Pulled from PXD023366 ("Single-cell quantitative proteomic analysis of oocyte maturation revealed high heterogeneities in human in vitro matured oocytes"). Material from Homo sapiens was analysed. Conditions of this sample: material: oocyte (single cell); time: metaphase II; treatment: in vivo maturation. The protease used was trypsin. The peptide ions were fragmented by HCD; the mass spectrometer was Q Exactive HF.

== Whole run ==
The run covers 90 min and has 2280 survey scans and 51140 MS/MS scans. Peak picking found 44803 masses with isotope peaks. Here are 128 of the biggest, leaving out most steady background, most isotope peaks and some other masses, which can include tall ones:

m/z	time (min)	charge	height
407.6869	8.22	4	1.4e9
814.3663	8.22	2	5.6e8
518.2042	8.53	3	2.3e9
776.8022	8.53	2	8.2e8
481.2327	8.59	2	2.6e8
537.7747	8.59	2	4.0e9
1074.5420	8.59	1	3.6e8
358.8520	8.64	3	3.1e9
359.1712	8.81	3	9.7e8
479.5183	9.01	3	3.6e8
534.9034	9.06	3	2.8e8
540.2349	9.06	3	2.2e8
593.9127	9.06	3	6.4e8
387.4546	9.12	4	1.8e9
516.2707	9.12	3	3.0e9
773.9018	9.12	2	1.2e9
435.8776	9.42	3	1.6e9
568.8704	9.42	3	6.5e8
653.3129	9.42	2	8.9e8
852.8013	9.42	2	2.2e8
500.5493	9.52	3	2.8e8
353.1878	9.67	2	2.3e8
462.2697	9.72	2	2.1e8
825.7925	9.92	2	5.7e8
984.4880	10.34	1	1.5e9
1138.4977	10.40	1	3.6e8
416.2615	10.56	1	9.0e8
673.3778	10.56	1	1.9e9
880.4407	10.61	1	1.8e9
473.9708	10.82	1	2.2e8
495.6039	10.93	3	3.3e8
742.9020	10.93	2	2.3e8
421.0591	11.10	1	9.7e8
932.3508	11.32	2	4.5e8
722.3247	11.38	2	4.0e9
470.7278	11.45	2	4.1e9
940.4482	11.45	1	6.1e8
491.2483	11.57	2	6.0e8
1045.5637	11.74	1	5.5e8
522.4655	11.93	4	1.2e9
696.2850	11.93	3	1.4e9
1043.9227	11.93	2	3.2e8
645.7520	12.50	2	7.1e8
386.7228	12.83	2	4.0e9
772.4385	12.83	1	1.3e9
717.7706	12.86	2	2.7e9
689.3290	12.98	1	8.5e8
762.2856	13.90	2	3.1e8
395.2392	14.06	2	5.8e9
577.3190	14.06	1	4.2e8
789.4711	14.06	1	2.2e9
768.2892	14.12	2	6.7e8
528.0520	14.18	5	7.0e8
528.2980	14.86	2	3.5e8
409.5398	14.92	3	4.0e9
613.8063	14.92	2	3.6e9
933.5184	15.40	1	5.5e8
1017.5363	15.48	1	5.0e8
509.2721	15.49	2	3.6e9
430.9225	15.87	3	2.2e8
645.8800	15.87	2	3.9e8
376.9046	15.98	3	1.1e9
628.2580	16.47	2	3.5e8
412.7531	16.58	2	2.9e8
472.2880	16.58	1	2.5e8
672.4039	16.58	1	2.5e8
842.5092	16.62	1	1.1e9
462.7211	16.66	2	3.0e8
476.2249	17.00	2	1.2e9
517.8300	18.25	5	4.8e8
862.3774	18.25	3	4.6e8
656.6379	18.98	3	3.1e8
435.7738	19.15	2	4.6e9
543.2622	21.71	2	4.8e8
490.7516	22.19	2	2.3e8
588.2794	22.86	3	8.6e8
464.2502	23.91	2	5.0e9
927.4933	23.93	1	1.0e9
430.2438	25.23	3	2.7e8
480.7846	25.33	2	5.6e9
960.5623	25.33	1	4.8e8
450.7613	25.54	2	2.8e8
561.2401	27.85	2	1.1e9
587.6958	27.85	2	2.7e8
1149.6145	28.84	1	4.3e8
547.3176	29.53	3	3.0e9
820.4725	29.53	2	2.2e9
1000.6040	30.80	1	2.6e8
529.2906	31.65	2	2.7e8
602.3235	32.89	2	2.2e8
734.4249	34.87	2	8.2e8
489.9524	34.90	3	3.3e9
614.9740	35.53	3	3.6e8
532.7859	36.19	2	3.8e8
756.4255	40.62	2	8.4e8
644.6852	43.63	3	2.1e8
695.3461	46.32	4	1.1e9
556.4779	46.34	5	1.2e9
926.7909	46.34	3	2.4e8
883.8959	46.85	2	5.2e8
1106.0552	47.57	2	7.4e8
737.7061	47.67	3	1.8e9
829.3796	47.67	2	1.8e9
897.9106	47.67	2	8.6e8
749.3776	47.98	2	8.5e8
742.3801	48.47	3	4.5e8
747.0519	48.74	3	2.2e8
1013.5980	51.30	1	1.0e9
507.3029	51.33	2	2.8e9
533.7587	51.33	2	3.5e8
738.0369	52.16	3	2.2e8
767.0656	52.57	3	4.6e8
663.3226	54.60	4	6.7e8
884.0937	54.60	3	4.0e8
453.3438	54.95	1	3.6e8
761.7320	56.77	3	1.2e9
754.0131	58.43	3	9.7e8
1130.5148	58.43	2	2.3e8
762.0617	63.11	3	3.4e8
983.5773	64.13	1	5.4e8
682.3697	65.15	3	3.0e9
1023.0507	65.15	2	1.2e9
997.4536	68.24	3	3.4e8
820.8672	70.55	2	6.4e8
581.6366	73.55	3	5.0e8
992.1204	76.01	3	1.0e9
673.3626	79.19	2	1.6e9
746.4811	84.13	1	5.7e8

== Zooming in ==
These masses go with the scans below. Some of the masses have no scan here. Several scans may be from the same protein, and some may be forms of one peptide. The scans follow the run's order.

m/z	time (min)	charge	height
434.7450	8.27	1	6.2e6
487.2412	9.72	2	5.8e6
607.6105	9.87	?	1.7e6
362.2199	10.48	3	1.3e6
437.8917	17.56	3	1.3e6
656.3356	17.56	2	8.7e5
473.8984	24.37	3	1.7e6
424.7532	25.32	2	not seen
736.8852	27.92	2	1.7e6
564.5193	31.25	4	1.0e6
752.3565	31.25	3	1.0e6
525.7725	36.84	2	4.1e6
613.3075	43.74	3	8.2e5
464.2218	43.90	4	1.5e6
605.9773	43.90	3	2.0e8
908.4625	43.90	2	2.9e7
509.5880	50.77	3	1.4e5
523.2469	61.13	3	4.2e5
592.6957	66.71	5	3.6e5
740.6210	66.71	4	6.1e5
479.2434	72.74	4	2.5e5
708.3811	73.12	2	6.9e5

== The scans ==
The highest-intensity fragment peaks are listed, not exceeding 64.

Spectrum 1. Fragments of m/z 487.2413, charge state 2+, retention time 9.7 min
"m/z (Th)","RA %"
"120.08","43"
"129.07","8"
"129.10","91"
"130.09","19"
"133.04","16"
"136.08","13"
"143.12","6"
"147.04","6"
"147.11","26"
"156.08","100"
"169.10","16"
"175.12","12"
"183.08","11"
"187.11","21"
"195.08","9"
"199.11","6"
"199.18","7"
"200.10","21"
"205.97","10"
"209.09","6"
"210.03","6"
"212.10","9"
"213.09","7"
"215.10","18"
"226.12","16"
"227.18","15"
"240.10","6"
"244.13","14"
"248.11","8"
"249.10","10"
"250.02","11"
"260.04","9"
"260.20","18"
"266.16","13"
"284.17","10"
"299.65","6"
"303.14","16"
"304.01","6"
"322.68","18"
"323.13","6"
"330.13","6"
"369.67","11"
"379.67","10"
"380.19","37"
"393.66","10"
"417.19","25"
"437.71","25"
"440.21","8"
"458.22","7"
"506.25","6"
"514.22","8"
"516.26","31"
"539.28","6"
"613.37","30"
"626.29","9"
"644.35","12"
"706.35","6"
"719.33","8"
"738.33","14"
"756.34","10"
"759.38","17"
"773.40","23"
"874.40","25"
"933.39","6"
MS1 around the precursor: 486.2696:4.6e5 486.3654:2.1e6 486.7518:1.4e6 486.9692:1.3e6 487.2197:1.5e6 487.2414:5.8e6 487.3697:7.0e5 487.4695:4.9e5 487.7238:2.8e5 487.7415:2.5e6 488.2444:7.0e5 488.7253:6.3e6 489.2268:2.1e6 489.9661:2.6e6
Candidate: VDDKVNFH, 99%
Ion assignments: imm F at 120.08, y(1) at 156.08, a(2) at 187.11, b(2) at 215.10, internal DK at 244.13, y(2) at 303.14, y(5) 2+ at 322.68, b(3) at 330.13, y(6) 2+ at 380.19, y(3) at 417.19, y(7) 2+ at 437.71, b(4)-H2O at 440.21, b(4) at 458.22, y(4) at 516.26, b(5)-H2O at 539.28, y(5) at 644.35, y(6) at 759.38, y(7) at 874.40

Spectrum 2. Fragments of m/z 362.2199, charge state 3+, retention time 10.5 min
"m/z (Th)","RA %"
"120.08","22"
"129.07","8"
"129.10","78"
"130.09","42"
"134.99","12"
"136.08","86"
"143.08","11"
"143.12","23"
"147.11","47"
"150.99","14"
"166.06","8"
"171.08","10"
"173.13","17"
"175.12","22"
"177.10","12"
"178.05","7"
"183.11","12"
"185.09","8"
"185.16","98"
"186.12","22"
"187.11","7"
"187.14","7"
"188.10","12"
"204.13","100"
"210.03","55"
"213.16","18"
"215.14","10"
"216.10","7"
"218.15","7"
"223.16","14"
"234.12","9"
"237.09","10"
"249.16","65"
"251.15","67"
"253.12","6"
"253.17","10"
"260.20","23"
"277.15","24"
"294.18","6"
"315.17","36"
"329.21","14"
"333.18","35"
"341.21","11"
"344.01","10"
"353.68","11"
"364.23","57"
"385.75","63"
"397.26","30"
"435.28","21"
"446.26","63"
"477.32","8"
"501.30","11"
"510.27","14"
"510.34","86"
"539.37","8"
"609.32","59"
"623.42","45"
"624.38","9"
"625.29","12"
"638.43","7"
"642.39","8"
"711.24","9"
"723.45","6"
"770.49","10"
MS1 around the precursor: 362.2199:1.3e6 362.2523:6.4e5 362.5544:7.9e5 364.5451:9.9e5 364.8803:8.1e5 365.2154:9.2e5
Candidate: NTVLRPSLGK, 99%
Ion assignments: y(1)-H2O at 129.10, y(1)-NH3 at 130.09, y(1) at 147.11, y(2)-H2O at 186.12, y(2)-NH3 at 187.11, a(2) at 188.10, y(2) at 204.13, b(2) at 216.10, b(3) at 315.17, y(6) 2+ at 329.21, y(7) 2+ at 385.75, y(8) 2+ at 435.28, y(5) at 501.30, y(7) at 770.49

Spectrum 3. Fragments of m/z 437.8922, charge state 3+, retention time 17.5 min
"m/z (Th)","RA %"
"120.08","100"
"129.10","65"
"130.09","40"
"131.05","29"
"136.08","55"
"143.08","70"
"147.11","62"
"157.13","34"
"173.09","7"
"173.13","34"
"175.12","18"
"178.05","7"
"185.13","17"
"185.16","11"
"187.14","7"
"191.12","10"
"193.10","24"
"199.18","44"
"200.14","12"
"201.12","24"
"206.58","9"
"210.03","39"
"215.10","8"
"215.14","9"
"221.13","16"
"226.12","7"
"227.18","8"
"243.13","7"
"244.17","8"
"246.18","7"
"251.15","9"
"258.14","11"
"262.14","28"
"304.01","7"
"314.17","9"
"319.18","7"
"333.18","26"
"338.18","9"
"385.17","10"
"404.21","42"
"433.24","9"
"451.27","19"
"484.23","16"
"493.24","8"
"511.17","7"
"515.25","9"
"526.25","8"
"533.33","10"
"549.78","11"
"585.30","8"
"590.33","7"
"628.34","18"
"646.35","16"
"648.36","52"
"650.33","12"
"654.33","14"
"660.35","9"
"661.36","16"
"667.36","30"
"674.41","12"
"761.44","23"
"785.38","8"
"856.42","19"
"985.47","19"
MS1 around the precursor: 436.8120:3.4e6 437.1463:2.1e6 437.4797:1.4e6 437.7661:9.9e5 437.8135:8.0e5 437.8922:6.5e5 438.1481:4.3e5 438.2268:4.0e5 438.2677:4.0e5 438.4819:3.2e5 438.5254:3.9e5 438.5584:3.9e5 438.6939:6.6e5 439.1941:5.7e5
Candidate: AAALEAMKDYTK, 99%
Ion assignments: y(1)-H2O at 129.10, y(1)-NH3 at 130.09, imm Y at 136.08, b(2) at 143.08, y(1) at 147.11, internal ALE at 314.17, y(8)-H2O 2+ at 484.23, y(8) 2+ at 493.24, y(4) at 526.25, y(9) 2+ at 549.78, y(10) 2+ at 585.30, y(6) at 785.38, y(7) at 856.42, y(8) at 985.47

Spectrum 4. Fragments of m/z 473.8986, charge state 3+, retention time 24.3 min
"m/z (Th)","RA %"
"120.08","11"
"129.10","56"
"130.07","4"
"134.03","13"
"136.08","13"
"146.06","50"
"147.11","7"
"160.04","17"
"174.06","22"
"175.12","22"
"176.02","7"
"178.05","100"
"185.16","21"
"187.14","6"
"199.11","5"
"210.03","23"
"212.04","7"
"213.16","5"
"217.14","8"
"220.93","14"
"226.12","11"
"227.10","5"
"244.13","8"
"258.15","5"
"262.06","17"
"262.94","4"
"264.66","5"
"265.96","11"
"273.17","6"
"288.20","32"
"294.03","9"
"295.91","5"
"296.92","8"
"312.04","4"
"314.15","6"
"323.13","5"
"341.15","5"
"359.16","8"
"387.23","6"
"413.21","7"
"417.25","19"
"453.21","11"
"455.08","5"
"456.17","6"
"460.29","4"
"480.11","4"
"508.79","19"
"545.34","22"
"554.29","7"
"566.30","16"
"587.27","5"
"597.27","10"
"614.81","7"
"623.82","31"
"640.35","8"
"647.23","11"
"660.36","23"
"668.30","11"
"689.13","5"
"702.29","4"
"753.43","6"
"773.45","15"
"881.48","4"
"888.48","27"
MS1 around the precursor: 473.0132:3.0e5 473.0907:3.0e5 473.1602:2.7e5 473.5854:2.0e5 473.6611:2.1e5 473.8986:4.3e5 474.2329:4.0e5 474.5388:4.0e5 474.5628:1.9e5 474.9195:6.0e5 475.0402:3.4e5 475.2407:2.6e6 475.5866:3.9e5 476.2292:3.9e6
Candidate: (ac)-MDDKDIDKELR, 99%
Ion assignments: a(1) at 146.06, b(1) at 174.06, y(1) at 175.12, y(4)-NH3 2+ at 264.66, y(4) 2+ at 273.17, y(2) at 288.20, internal DDK at 359.16, y(6) 2+ at 387.23, y(3) at 417.25, y(8) 2+ at 508.79, y(4) at 545.34, y(9) 2+ at 566.30, y(10)-H2O 2+ at 614.81, y(10) 2+ at 623.82, b(5) at 647.23, y(5) at 660.36, y(6) at 773.45, y(7) at 888.48

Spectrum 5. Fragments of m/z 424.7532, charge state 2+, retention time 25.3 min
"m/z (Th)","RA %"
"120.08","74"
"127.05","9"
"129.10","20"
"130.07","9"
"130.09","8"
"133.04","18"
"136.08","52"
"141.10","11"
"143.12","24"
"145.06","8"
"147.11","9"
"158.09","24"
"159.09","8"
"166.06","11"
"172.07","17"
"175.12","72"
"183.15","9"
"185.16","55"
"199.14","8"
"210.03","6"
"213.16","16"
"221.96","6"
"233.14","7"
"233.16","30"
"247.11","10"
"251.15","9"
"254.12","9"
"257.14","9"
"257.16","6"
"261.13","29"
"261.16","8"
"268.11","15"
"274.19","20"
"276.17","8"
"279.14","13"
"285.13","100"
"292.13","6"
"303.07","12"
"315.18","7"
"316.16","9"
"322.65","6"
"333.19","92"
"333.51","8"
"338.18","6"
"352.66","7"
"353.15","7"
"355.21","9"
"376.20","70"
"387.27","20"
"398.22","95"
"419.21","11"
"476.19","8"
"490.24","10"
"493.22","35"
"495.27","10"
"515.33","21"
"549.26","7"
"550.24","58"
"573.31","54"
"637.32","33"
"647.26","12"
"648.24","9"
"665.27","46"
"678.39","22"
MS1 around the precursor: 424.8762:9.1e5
Candidate: GLYQLVR, 98%
Ion assignments: imm Y at 136.08, a(2) at 143.12, y(1)-NH3 at 158.09, y(1) at 175.12, y(2)-NH3 at 257.16, y(2) at 274.19, b(3)-H2O at 316.16, y(3) at 387.27, y(4) at 515.33, y(5) at 678.39

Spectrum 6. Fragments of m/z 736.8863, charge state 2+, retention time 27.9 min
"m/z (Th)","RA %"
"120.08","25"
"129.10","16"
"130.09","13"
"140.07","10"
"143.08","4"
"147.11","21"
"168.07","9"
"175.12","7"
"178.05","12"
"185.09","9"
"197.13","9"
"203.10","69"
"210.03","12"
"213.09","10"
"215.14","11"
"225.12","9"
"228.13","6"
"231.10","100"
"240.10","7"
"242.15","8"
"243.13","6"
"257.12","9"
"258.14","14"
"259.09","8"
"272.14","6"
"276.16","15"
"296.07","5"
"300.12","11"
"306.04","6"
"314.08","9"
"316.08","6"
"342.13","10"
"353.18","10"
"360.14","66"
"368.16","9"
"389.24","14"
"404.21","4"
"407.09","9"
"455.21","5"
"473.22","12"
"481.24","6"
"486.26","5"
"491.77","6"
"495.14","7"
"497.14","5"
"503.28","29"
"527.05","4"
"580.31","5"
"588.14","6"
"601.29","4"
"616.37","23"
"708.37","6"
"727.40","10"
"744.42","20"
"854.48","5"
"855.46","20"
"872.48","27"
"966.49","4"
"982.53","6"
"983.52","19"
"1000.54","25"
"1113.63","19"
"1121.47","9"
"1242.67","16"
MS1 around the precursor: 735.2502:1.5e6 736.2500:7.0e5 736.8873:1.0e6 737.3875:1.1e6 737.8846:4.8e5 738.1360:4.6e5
Candidate: TEELQQQLNLEK, 99%
Ion assignments: y(1)-H2O at 129.10, y(1)-NH3 at 130.09, y(1) at 147.11, a(2) at 203.10, b(2)-H2O at 213.09, internal EL-CO at 215.14, internal EL-H2O at 225.12, internal LN at 228.13, b(2) at 231.10, internal LQ at 242.15, internal EL at 243.13, internal QQ at 257.12, y(2)-H2O at 258.14, internal EE at 259.09, y(2) at 276.16, b(3)-H2O at 342.13, b(3) at 360.14, y(3) at 389.24, b(4)-H2O at 455.21, b(4) at 473.22, y(4)-NH3 at 486.26, y(8)-H2O 2+ at 491.77, y(4) at 503.28, b(5) at 601.29, y(5) at 616.37, y(6)-NH3 at 727.40, y(6) at 744.42, y(7)-H2O at 854.48, y(7)-NH3 at 855.46, y(7) at 872.48, y(8)-H2O at 982.53, y(8)-NH3 at 983.52, y(8) at 1000.54, y(9) at 1113.63, y(10) at 1242.67

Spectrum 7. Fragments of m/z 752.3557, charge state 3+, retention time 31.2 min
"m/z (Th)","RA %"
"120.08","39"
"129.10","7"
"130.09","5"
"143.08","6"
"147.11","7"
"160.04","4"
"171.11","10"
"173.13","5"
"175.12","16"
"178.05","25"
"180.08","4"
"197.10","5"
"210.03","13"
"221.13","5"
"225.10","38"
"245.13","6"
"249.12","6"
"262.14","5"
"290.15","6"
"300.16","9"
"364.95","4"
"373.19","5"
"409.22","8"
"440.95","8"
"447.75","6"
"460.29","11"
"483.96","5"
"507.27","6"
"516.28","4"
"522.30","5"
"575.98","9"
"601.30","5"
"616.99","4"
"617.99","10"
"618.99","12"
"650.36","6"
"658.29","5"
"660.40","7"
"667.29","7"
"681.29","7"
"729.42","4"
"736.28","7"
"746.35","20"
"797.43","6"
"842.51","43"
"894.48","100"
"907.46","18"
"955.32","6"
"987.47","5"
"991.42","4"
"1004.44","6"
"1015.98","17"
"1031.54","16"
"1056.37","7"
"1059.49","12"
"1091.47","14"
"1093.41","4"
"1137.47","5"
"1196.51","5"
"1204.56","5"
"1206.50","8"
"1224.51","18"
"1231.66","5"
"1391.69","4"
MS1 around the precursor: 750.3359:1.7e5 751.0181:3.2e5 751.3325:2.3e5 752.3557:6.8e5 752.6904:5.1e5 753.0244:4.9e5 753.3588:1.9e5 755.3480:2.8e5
Candidate: HSGPENNQC(cam)SLHPFQISFR, 99%
Ion assignments: imm F at 120.08, y(1) at 175.12, a(2) at 197.10, b(2) at 225.10, internal PF at 245.13, internal PFQ at 373.19, y(3) at 409.22, y(7) 2+ at 447.75, y(8)-H2O 2+ at 507.27, y(8) 2+ at 516.28, y(4) at 522.30, y(5) at 650.36, b(12) 2+ at 681.29, parent-H2O 3+ at 746.35, y(6) at 797.43, y(7) at 894.48, y(16) 2+ at 987.47, y(17) 2+ at 1015.98, y(8) at 1031.54, y(18) 2+ at 1059.49, b(10)-H2O at 1093.41, a(11) at 1196.51, b(11)-H2O at 1206.50, b(11) at 1224.51, y(10) at 1231.66, y(11) at 1391.69

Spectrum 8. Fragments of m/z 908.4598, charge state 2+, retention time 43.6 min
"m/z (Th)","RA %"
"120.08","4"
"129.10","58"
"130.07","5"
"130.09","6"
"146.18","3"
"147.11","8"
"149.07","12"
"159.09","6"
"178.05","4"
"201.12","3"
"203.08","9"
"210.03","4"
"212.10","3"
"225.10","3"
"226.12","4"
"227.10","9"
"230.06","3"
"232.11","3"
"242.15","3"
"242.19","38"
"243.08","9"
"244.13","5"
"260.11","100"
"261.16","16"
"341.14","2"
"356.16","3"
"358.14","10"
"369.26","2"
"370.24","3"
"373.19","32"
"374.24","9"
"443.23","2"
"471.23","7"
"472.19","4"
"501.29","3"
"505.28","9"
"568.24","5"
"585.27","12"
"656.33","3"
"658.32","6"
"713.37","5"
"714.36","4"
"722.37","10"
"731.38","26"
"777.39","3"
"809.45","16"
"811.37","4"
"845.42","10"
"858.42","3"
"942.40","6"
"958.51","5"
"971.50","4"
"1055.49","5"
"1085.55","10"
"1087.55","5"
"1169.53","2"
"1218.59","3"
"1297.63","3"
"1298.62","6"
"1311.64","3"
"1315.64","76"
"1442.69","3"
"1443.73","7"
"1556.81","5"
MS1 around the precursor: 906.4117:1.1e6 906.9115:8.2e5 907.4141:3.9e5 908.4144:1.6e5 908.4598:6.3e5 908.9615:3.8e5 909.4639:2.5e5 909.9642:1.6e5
Candidate: MQLKPMEINPEMLNK, 99%
Ion assignments: y(1)-H2O at 129.10, y(1)-NH3 at 130.09, y(1) at 147.11, internal NP at 212.10, internal PE at 227.10, a(2) at 232.11, internal QL at 242.15, internal LK at 242.19, b(2)-NH3 at 243.08, y(2)-NH3 at 244.13, b(2) at 260.11, y(2) at 261.16, internal NPE at 341.14, b(3)-NH3 at 356.16, internal PME at 358.14, internal QLK at 370.24, b(3) at 373.19, y(3) at 374.24, internal PMEI at 471.23, internal NPEM at 472.19, b(4) at 501.29, y(4) at 505.28, internal PMEIN at 585.27, b(11) 2+ at 656.33, y(11) 2+ at 658.32, y(6)-H2O at 713.37, y(12) 2+ at 722.37, y(6) at 731.38, y(7) at 845.42, b(7) at 858.42, y(8) at 958.51, b(8) at 971.50, b(9) at 1085.55, y(9) at 1087.55, y(10) at 1218.59, y(11)-H2O at 1297.63, y(11)-NH3 at 1298.62, b(11) at 1311.64, y(11) at 1315.64, b(12) at 1442.69, y(12) at 1443.73, y(13) at 1556.81

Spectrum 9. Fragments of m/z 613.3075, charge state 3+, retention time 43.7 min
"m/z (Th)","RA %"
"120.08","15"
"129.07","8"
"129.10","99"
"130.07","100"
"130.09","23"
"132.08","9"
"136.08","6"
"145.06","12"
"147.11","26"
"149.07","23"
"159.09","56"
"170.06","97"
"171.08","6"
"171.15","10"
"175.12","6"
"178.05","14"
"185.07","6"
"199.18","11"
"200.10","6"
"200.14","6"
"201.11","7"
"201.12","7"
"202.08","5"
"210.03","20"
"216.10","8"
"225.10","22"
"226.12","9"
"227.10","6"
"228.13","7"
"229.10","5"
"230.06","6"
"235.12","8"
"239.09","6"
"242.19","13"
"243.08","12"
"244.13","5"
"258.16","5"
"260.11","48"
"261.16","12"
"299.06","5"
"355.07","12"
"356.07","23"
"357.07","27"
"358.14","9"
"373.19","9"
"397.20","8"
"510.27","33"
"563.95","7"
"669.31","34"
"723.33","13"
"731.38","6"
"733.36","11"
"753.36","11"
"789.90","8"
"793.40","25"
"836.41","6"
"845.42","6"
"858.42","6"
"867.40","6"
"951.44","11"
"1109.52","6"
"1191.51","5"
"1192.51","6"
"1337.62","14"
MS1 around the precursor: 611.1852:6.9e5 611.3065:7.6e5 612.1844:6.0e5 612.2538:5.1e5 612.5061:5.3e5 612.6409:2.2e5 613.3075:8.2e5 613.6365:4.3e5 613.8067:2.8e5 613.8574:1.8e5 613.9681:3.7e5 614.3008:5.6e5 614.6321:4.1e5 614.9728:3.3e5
Relative to scan 8, this peptide measures about 22.00 Da heavier. The peaks in common include scan 8's b(2), b(3), b(7), y(1) and y(2). Shifted by that mass, divided by the ion's charge: that scan's y(6) to 753.36, y(9) to 1109.52, y(11) to 1337.62, y(11) 2+ to 669.31, y(12) 2+ to 733.36.
Candidate: MQLKPMEINPEMLNK with a sodium ion in place of a proton (+21.982 Da) (unlocalised), 90%
Ion assignments: y(1)-H2O at 129.10, y(1)-NH3 at 130.09, y(1) at 147.11, b(2)-NH3 at 243.08, y(2)-NH3 at 244.13, b(2) at 260.11, y(2) at 261.16, internal PME at 358.14, b(3) at 373.19, y(11) 2+ at 669.31, y(12) 2+ at 733.36, y(6) at 753.36, y(13) 2+ at 789.90, y(14)-NH3 2+ at 845.42, b(7) at 858.42, y(7) at 867.40, y(9) at 1109.52, y(11) at 1337.62

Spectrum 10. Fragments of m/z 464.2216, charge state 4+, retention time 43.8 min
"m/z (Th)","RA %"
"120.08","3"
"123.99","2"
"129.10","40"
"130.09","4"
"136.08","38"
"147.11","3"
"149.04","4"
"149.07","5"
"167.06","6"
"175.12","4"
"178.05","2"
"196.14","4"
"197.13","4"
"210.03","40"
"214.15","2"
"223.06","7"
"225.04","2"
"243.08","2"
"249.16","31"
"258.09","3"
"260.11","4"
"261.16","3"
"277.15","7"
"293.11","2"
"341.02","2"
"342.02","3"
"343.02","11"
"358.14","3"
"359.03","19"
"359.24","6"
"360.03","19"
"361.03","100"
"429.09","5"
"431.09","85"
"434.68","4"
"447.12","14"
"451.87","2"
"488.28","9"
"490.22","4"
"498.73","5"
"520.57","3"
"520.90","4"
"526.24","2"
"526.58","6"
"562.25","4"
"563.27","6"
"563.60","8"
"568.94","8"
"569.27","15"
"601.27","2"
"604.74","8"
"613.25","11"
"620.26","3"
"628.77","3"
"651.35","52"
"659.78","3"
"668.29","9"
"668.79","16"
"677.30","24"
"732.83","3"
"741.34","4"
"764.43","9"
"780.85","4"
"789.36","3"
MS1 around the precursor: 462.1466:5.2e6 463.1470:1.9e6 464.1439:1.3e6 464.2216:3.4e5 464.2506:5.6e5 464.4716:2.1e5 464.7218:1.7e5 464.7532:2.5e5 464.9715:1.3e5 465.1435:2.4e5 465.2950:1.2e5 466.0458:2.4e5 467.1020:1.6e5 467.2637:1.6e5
Candidate: MQLKPMEINPEMLNK with a calcium ion in place of two protons (+37.947 Da); the site is not settled, 40%
Ion assignments: y(1)-H2O at 129.10, y(1)-NH3 at 130.09, y(1) at 147.11, b(2)-NH3 at 243.08, b(2) at 260.11, y(2) at 261.16, b(9) 2+ at 562.25, y(10)-NH3 2+ at 620.26, y(10) 2+ at 628.77, y(11)-H2O 2+ at 668.29, y(11)-NH3 2+ at 668.79, y(11) 2+ at 677.30, y(12)-NH3 2+ at 732.83, y(12) 2+ at 741.34

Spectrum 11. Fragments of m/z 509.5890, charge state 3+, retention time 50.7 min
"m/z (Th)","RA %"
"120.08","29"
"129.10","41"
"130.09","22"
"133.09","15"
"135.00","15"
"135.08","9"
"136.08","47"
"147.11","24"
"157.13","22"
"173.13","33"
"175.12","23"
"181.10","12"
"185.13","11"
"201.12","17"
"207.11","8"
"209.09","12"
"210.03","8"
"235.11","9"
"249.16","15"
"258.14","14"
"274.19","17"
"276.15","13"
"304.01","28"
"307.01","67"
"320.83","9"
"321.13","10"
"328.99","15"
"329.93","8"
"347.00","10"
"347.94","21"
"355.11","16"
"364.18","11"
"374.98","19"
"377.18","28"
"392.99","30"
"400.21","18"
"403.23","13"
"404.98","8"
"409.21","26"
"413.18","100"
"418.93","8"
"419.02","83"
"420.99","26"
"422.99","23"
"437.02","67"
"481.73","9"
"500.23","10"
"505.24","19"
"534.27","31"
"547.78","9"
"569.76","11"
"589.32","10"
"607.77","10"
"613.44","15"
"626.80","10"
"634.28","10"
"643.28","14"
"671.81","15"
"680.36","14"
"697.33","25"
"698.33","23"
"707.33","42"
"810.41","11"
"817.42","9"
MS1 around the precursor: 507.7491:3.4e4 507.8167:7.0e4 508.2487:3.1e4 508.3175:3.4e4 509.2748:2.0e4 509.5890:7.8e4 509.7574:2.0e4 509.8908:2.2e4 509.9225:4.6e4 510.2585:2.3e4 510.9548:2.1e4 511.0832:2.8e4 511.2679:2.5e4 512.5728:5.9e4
Candidate: none found

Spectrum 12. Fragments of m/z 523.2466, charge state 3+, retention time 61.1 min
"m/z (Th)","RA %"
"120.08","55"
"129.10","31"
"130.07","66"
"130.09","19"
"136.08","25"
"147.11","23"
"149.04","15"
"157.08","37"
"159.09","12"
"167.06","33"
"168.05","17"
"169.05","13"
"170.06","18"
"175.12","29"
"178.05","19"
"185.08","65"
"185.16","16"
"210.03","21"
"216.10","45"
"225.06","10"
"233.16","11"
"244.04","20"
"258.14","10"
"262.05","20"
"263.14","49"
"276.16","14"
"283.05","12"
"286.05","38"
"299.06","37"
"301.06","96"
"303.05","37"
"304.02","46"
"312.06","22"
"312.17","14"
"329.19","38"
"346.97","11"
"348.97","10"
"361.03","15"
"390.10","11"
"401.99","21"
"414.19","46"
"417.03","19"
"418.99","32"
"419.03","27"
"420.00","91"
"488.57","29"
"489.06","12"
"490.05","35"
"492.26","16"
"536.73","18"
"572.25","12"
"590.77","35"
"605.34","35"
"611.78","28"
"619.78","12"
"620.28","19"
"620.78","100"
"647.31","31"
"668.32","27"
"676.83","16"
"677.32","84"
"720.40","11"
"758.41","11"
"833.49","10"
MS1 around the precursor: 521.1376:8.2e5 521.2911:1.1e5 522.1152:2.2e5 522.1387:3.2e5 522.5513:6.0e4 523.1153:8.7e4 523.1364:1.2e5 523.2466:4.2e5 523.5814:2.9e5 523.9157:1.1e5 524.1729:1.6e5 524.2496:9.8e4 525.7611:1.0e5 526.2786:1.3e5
Candidate: unidentified

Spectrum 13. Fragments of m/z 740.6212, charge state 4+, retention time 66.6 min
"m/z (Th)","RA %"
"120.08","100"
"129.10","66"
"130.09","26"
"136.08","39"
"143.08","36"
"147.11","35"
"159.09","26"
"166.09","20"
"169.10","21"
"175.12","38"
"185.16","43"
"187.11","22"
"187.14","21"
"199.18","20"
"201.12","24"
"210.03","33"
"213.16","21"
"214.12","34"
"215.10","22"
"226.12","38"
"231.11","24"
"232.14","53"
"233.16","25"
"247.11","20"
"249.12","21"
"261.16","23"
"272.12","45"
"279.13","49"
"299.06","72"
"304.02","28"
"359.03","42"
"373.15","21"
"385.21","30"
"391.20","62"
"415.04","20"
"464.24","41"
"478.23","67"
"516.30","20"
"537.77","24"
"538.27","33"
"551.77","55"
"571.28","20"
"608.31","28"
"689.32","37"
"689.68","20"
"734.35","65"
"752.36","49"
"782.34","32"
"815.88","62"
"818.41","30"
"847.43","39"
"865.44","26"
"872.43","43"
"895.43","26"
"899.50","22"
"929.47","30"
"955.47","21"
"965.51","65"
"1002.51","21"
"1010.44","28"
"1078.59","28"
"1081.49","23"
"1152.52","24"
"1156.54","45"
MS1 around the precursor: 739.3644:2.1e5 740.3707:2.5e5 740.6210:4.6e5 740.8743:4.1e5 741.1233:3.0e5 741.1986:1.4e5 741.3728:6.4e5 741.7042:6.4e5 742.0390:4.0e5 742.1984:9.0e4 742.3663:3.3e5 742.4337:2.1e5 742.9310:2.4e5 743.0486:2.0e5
Candidate: VDDKVNFHFILFN(-nh3)NVDGHLYELDGR, 20%; VDDKVNFHFILFNN(-nh3)VDGHLYELDGR, 20%
Ion assignments under the best match: imm F at 120.08, imm Y at 136.08, y(1) at 175.12, a(2) at 187.11, b(2) at 215.10, y(2) at 232.14, internal VDG at 272.12, b(8) 2+ at 478.23, b(9) 2+ at 551.77, y(5)-H2O at 571.28, b(10) 2+ at 608.31, y(6)-H2O at 734.35, y(6) at 752.36, b(7) at 818.41, y(7)-H2O at 847.43, y(7) at 865.44, y(16) 2+ at 929.47, b(8) at 955.47, y(8) at 1002.51, y(10)-H2O at 1156.54

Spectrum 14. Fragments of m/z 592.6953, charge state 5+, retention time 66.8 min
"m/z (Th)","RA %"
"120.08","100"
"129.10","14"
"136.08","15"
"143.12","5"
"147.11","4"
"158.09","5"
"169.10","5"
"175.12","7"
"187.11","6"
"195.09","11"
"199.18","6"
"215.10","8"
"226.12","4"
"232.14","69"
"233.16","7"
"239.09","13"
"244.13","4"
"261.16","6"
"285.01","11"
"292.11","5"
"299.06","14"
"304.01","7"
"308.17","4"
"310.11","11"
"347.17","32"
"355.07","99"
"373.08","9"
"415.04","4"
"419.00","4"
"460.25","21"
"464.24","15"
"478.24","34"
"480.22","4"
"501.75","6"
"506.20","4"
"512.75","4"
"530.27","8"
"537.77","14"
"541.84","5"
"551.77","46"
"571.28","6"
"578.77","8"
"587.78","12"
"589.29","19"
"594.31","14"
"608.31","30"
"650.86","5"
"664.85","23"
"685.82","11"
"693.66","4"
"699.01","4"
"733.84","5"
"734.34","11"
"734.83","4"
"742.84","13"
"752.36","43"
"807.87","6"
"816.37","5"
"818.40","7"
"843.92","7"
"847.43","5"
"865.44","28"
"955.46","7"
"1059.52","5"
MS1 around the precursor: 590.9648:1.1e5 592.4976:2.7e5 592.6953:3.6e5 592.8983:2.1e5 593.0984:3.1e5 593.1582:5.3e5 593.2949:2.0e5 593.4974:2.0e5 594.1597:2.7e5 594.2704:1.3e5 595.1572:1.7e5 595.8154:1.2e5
Candidate: VDDKVNFHFILFNN(-nh3)VDGHLYELDGR, 65%; VDDKVNFHFILFN(-nh3)NVDGHLYELDGR, 10%
Ion assignments under the best match: imm F at 120.08, imm Y at 136.08, y(1)-NH3 at 158.09, y(1) at 175.12, a(2) at 187.11, internal GH at 195.09, b(2) at 215.10, y(2) at 232.14, internal FI-CO at 233.16, internal DK at 244.13, internal FI at 261.16, internal GHL at 308.17, internal DGH at 310.11, y(3) at 347.17, y(4) at 460.25, b(8) 2+ at 478.24, y(8) 2+ at 501.75, y(9) 2+ at 530.27, b(9) 2+ at 551.77, y(5)-H2O at 571.28, y(10)-H2O 2+ at 578.77, y(10) 2+ at 587.78, y(5) at 589.29, b(10) 2+ at 608.31, b(11) 2+ at 664.85, y(12) 2+ at 685.82, b(18) 3+ at 699.01, y(13)-H2O 2+ at 733.84, y(13) 2+ at 742.84, y(6) at 752.36, y(14)-NH3 2+ at 807.87, y(14) 2+ at 816.37, b(7) at 818.40, b(14) 2+ at 843.92, y(7)-H2O at 847.43, y(7) at 865.44, b(8) at 955.46, y(9) at 1059.52

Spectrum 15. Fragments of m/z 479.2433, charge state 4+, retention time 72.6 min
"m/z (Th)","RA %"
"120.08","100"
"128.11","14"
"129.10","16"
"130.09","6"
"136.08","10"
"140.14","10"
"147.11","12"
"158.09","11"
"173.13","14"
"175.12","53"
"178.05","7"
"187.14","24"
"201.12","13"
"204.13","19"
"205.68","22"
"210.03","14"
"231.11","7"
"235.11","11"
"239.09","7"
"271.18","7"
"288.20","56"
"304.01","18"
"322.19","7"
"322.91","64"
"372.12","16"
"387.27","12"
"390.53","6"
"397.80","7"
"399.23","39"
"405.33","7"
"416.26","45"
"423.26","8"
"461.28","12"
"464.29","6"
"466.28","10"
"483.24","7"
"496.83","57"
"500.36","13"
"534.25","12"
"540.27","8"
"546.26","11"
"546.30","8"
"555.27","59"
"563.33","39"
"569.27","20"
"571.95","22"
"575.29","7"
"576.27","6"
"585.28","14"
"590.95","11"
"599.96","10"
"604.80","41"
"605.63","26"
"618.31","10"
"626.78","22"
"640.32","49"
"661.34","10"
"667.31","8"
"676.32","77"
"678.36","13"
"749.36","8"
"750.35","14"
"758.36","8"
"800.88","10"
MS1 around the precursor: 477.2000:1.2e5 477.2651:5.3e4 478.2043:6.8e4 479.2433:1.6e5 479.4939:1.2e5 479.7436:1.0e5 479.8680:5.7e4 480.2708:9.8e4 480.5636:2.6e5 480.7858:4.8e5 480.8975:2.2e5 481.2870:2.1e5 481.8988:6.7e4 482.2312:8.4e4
Candidate: VTLTC(cam)VAPLSGVDFQLR with a calcium ion in place of two protons (+37.947 Da) (unlocalised), 90%
Ion assignments: imm F at 120.08, y(1)-NH3 at 158.09, a(2) at 173.13, y(1) at 175.12, b(2) at 201.12, y(2)-NH3 at 271.18, y(2) at 288.20, y(3)-NH3 at 399.23, y(3) at 416.26, y(4)-NH3 at 546.30, y(4) at 563.33, b(5) at 575.29, y(10) 2+ at 585.28, y(12)-H2O 2+ at 661.34, y(13) 2+ at 750.35, y(14) 2+ at 800.88

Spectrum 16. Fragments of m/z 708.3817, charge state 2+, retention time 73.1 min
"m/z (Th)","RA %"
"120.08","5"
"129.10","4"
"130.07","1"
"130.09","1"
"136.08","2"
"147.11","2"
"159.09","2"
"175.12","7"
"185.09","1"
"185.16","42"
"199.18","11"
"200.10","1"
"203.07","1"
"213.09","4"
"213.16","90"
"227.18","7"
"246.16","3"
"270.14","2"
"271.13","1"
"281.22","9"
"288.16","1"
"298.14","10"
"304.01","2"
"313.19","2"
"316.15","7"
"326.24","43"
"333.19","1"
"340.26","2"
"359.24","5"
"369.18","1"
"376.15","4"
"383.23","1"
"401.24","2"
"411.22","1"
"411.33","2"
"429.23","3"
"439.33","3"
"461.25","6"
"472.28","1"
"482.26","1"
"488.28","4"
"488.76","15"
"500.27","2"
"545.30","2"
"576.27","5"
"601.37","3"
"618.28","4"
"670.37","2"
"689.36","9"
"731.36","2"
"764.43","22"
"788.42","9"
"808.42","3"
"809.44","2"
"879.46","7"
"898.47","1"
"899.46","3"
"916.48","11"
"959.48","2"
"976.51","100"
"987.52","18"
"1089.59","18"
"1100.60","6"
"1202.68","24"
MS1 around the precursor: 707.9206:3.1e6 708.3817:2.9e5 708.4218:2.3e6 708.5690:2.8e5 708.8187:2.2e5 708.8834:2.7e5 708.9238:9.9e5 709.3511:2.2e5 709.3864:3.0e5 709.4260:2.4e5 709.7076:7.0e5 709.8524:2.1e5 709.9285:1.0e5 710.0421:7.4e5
Candidate: AVAAEVSVLENWK, 65%
Ion assignments: y(1)-H2O at 129.10, y(1)-NH3 at 130.09, y(1) at 147.11, imm W at 159.09, b(4) at 313.19, y(2) at 333.19, y(7)-H2O 2+ at 429.23, y(4) at 576.27, y(5) at 689.36, y(6) at 788.42

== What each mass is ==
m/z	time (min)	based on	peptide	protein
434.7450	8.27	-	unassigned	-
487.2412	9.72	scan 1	VDDKVNFH	UCHL1
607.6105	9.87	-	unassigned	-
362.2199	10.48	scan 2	NTVLRPSLGK	WEE2
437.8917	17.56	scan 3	AAALEAMKDYTK	STIP1
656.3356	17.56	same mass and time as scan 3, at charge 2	AAALEAMKDYTK	STIP1
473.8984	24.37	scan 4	(ac)-MDDKDIDKELR	WEE2
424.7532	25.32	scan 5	GLYQLVR	BMP15
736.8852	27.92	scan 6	TEELQQQLNLEK	WEE2
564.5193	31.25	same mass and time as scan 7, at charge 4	HSGPENNQC(cam)SLHPFQISFR	BMP15
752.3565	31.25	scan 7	HSGPENNQC(cam)SLHPFQISFR	BMP15
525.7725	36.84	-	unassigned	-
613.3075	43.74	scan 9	MQLKPMEINPEMLNK with a sodium ion in place of a proton (+21.982 Da) (unlocalised)	UCHL1
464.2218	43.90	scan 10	MQLKPMEINPEMLNK with a calcium ion in place of two protons (+37.947 Da); the site is not settled (only a guess)	UCHL1, if the peptide is right
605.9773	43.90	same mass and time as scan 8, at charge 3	MQLKPMEINPEMLNK	UCHL1
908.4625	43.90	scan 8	MQLKPMEINPEMLNK	UCHL1
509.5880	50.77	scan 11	unassigned	-
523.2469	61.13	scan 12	unassigned	-
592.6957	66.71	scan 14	VDDKVNFHFILFNN(-nh3)VDGHLYELDGR (uncertain)	UCHL1, if the peptide is right
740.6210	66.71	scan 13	VDDKVNFHFILFN(-nh3)NVDGHLYELDGR (only a guess)	UCHL1, if the peptide is right
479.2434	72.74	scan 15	VTLTC(cam)VAPLSGVDFQLR + a calcium ion in place of two protons (+37.947 Da) (site open)	A1BG
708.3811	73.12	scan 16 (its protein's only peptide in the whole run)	AVAAEVSVLENWK (uncertain)	TTC3, if the peptide is right (rests on one peptide)

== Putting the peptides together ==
- Scans 1, 8 and 9: 2 peptides of Ubiquitin carboxyl-terminal hydrolase isozyme L1 (UCHL1, P09936). These scans cover residues 1-15 and 154-161 of its 223 residues. Scans 10, 13 and 14 may belong here too.
- Scans 2, 4 and 6: 3 peptides of Wee1-like protein kinase 2 (WEE2, P0C1S8). These scans cover residues 1-11 and 483-504 of its 567 residues.
- Scans 5 and 7: 2 peptides of Bone morphogenetic protein 15 (BMP15, O95972). These scans cover residues 126-132 and 283-301 of its 392 residues.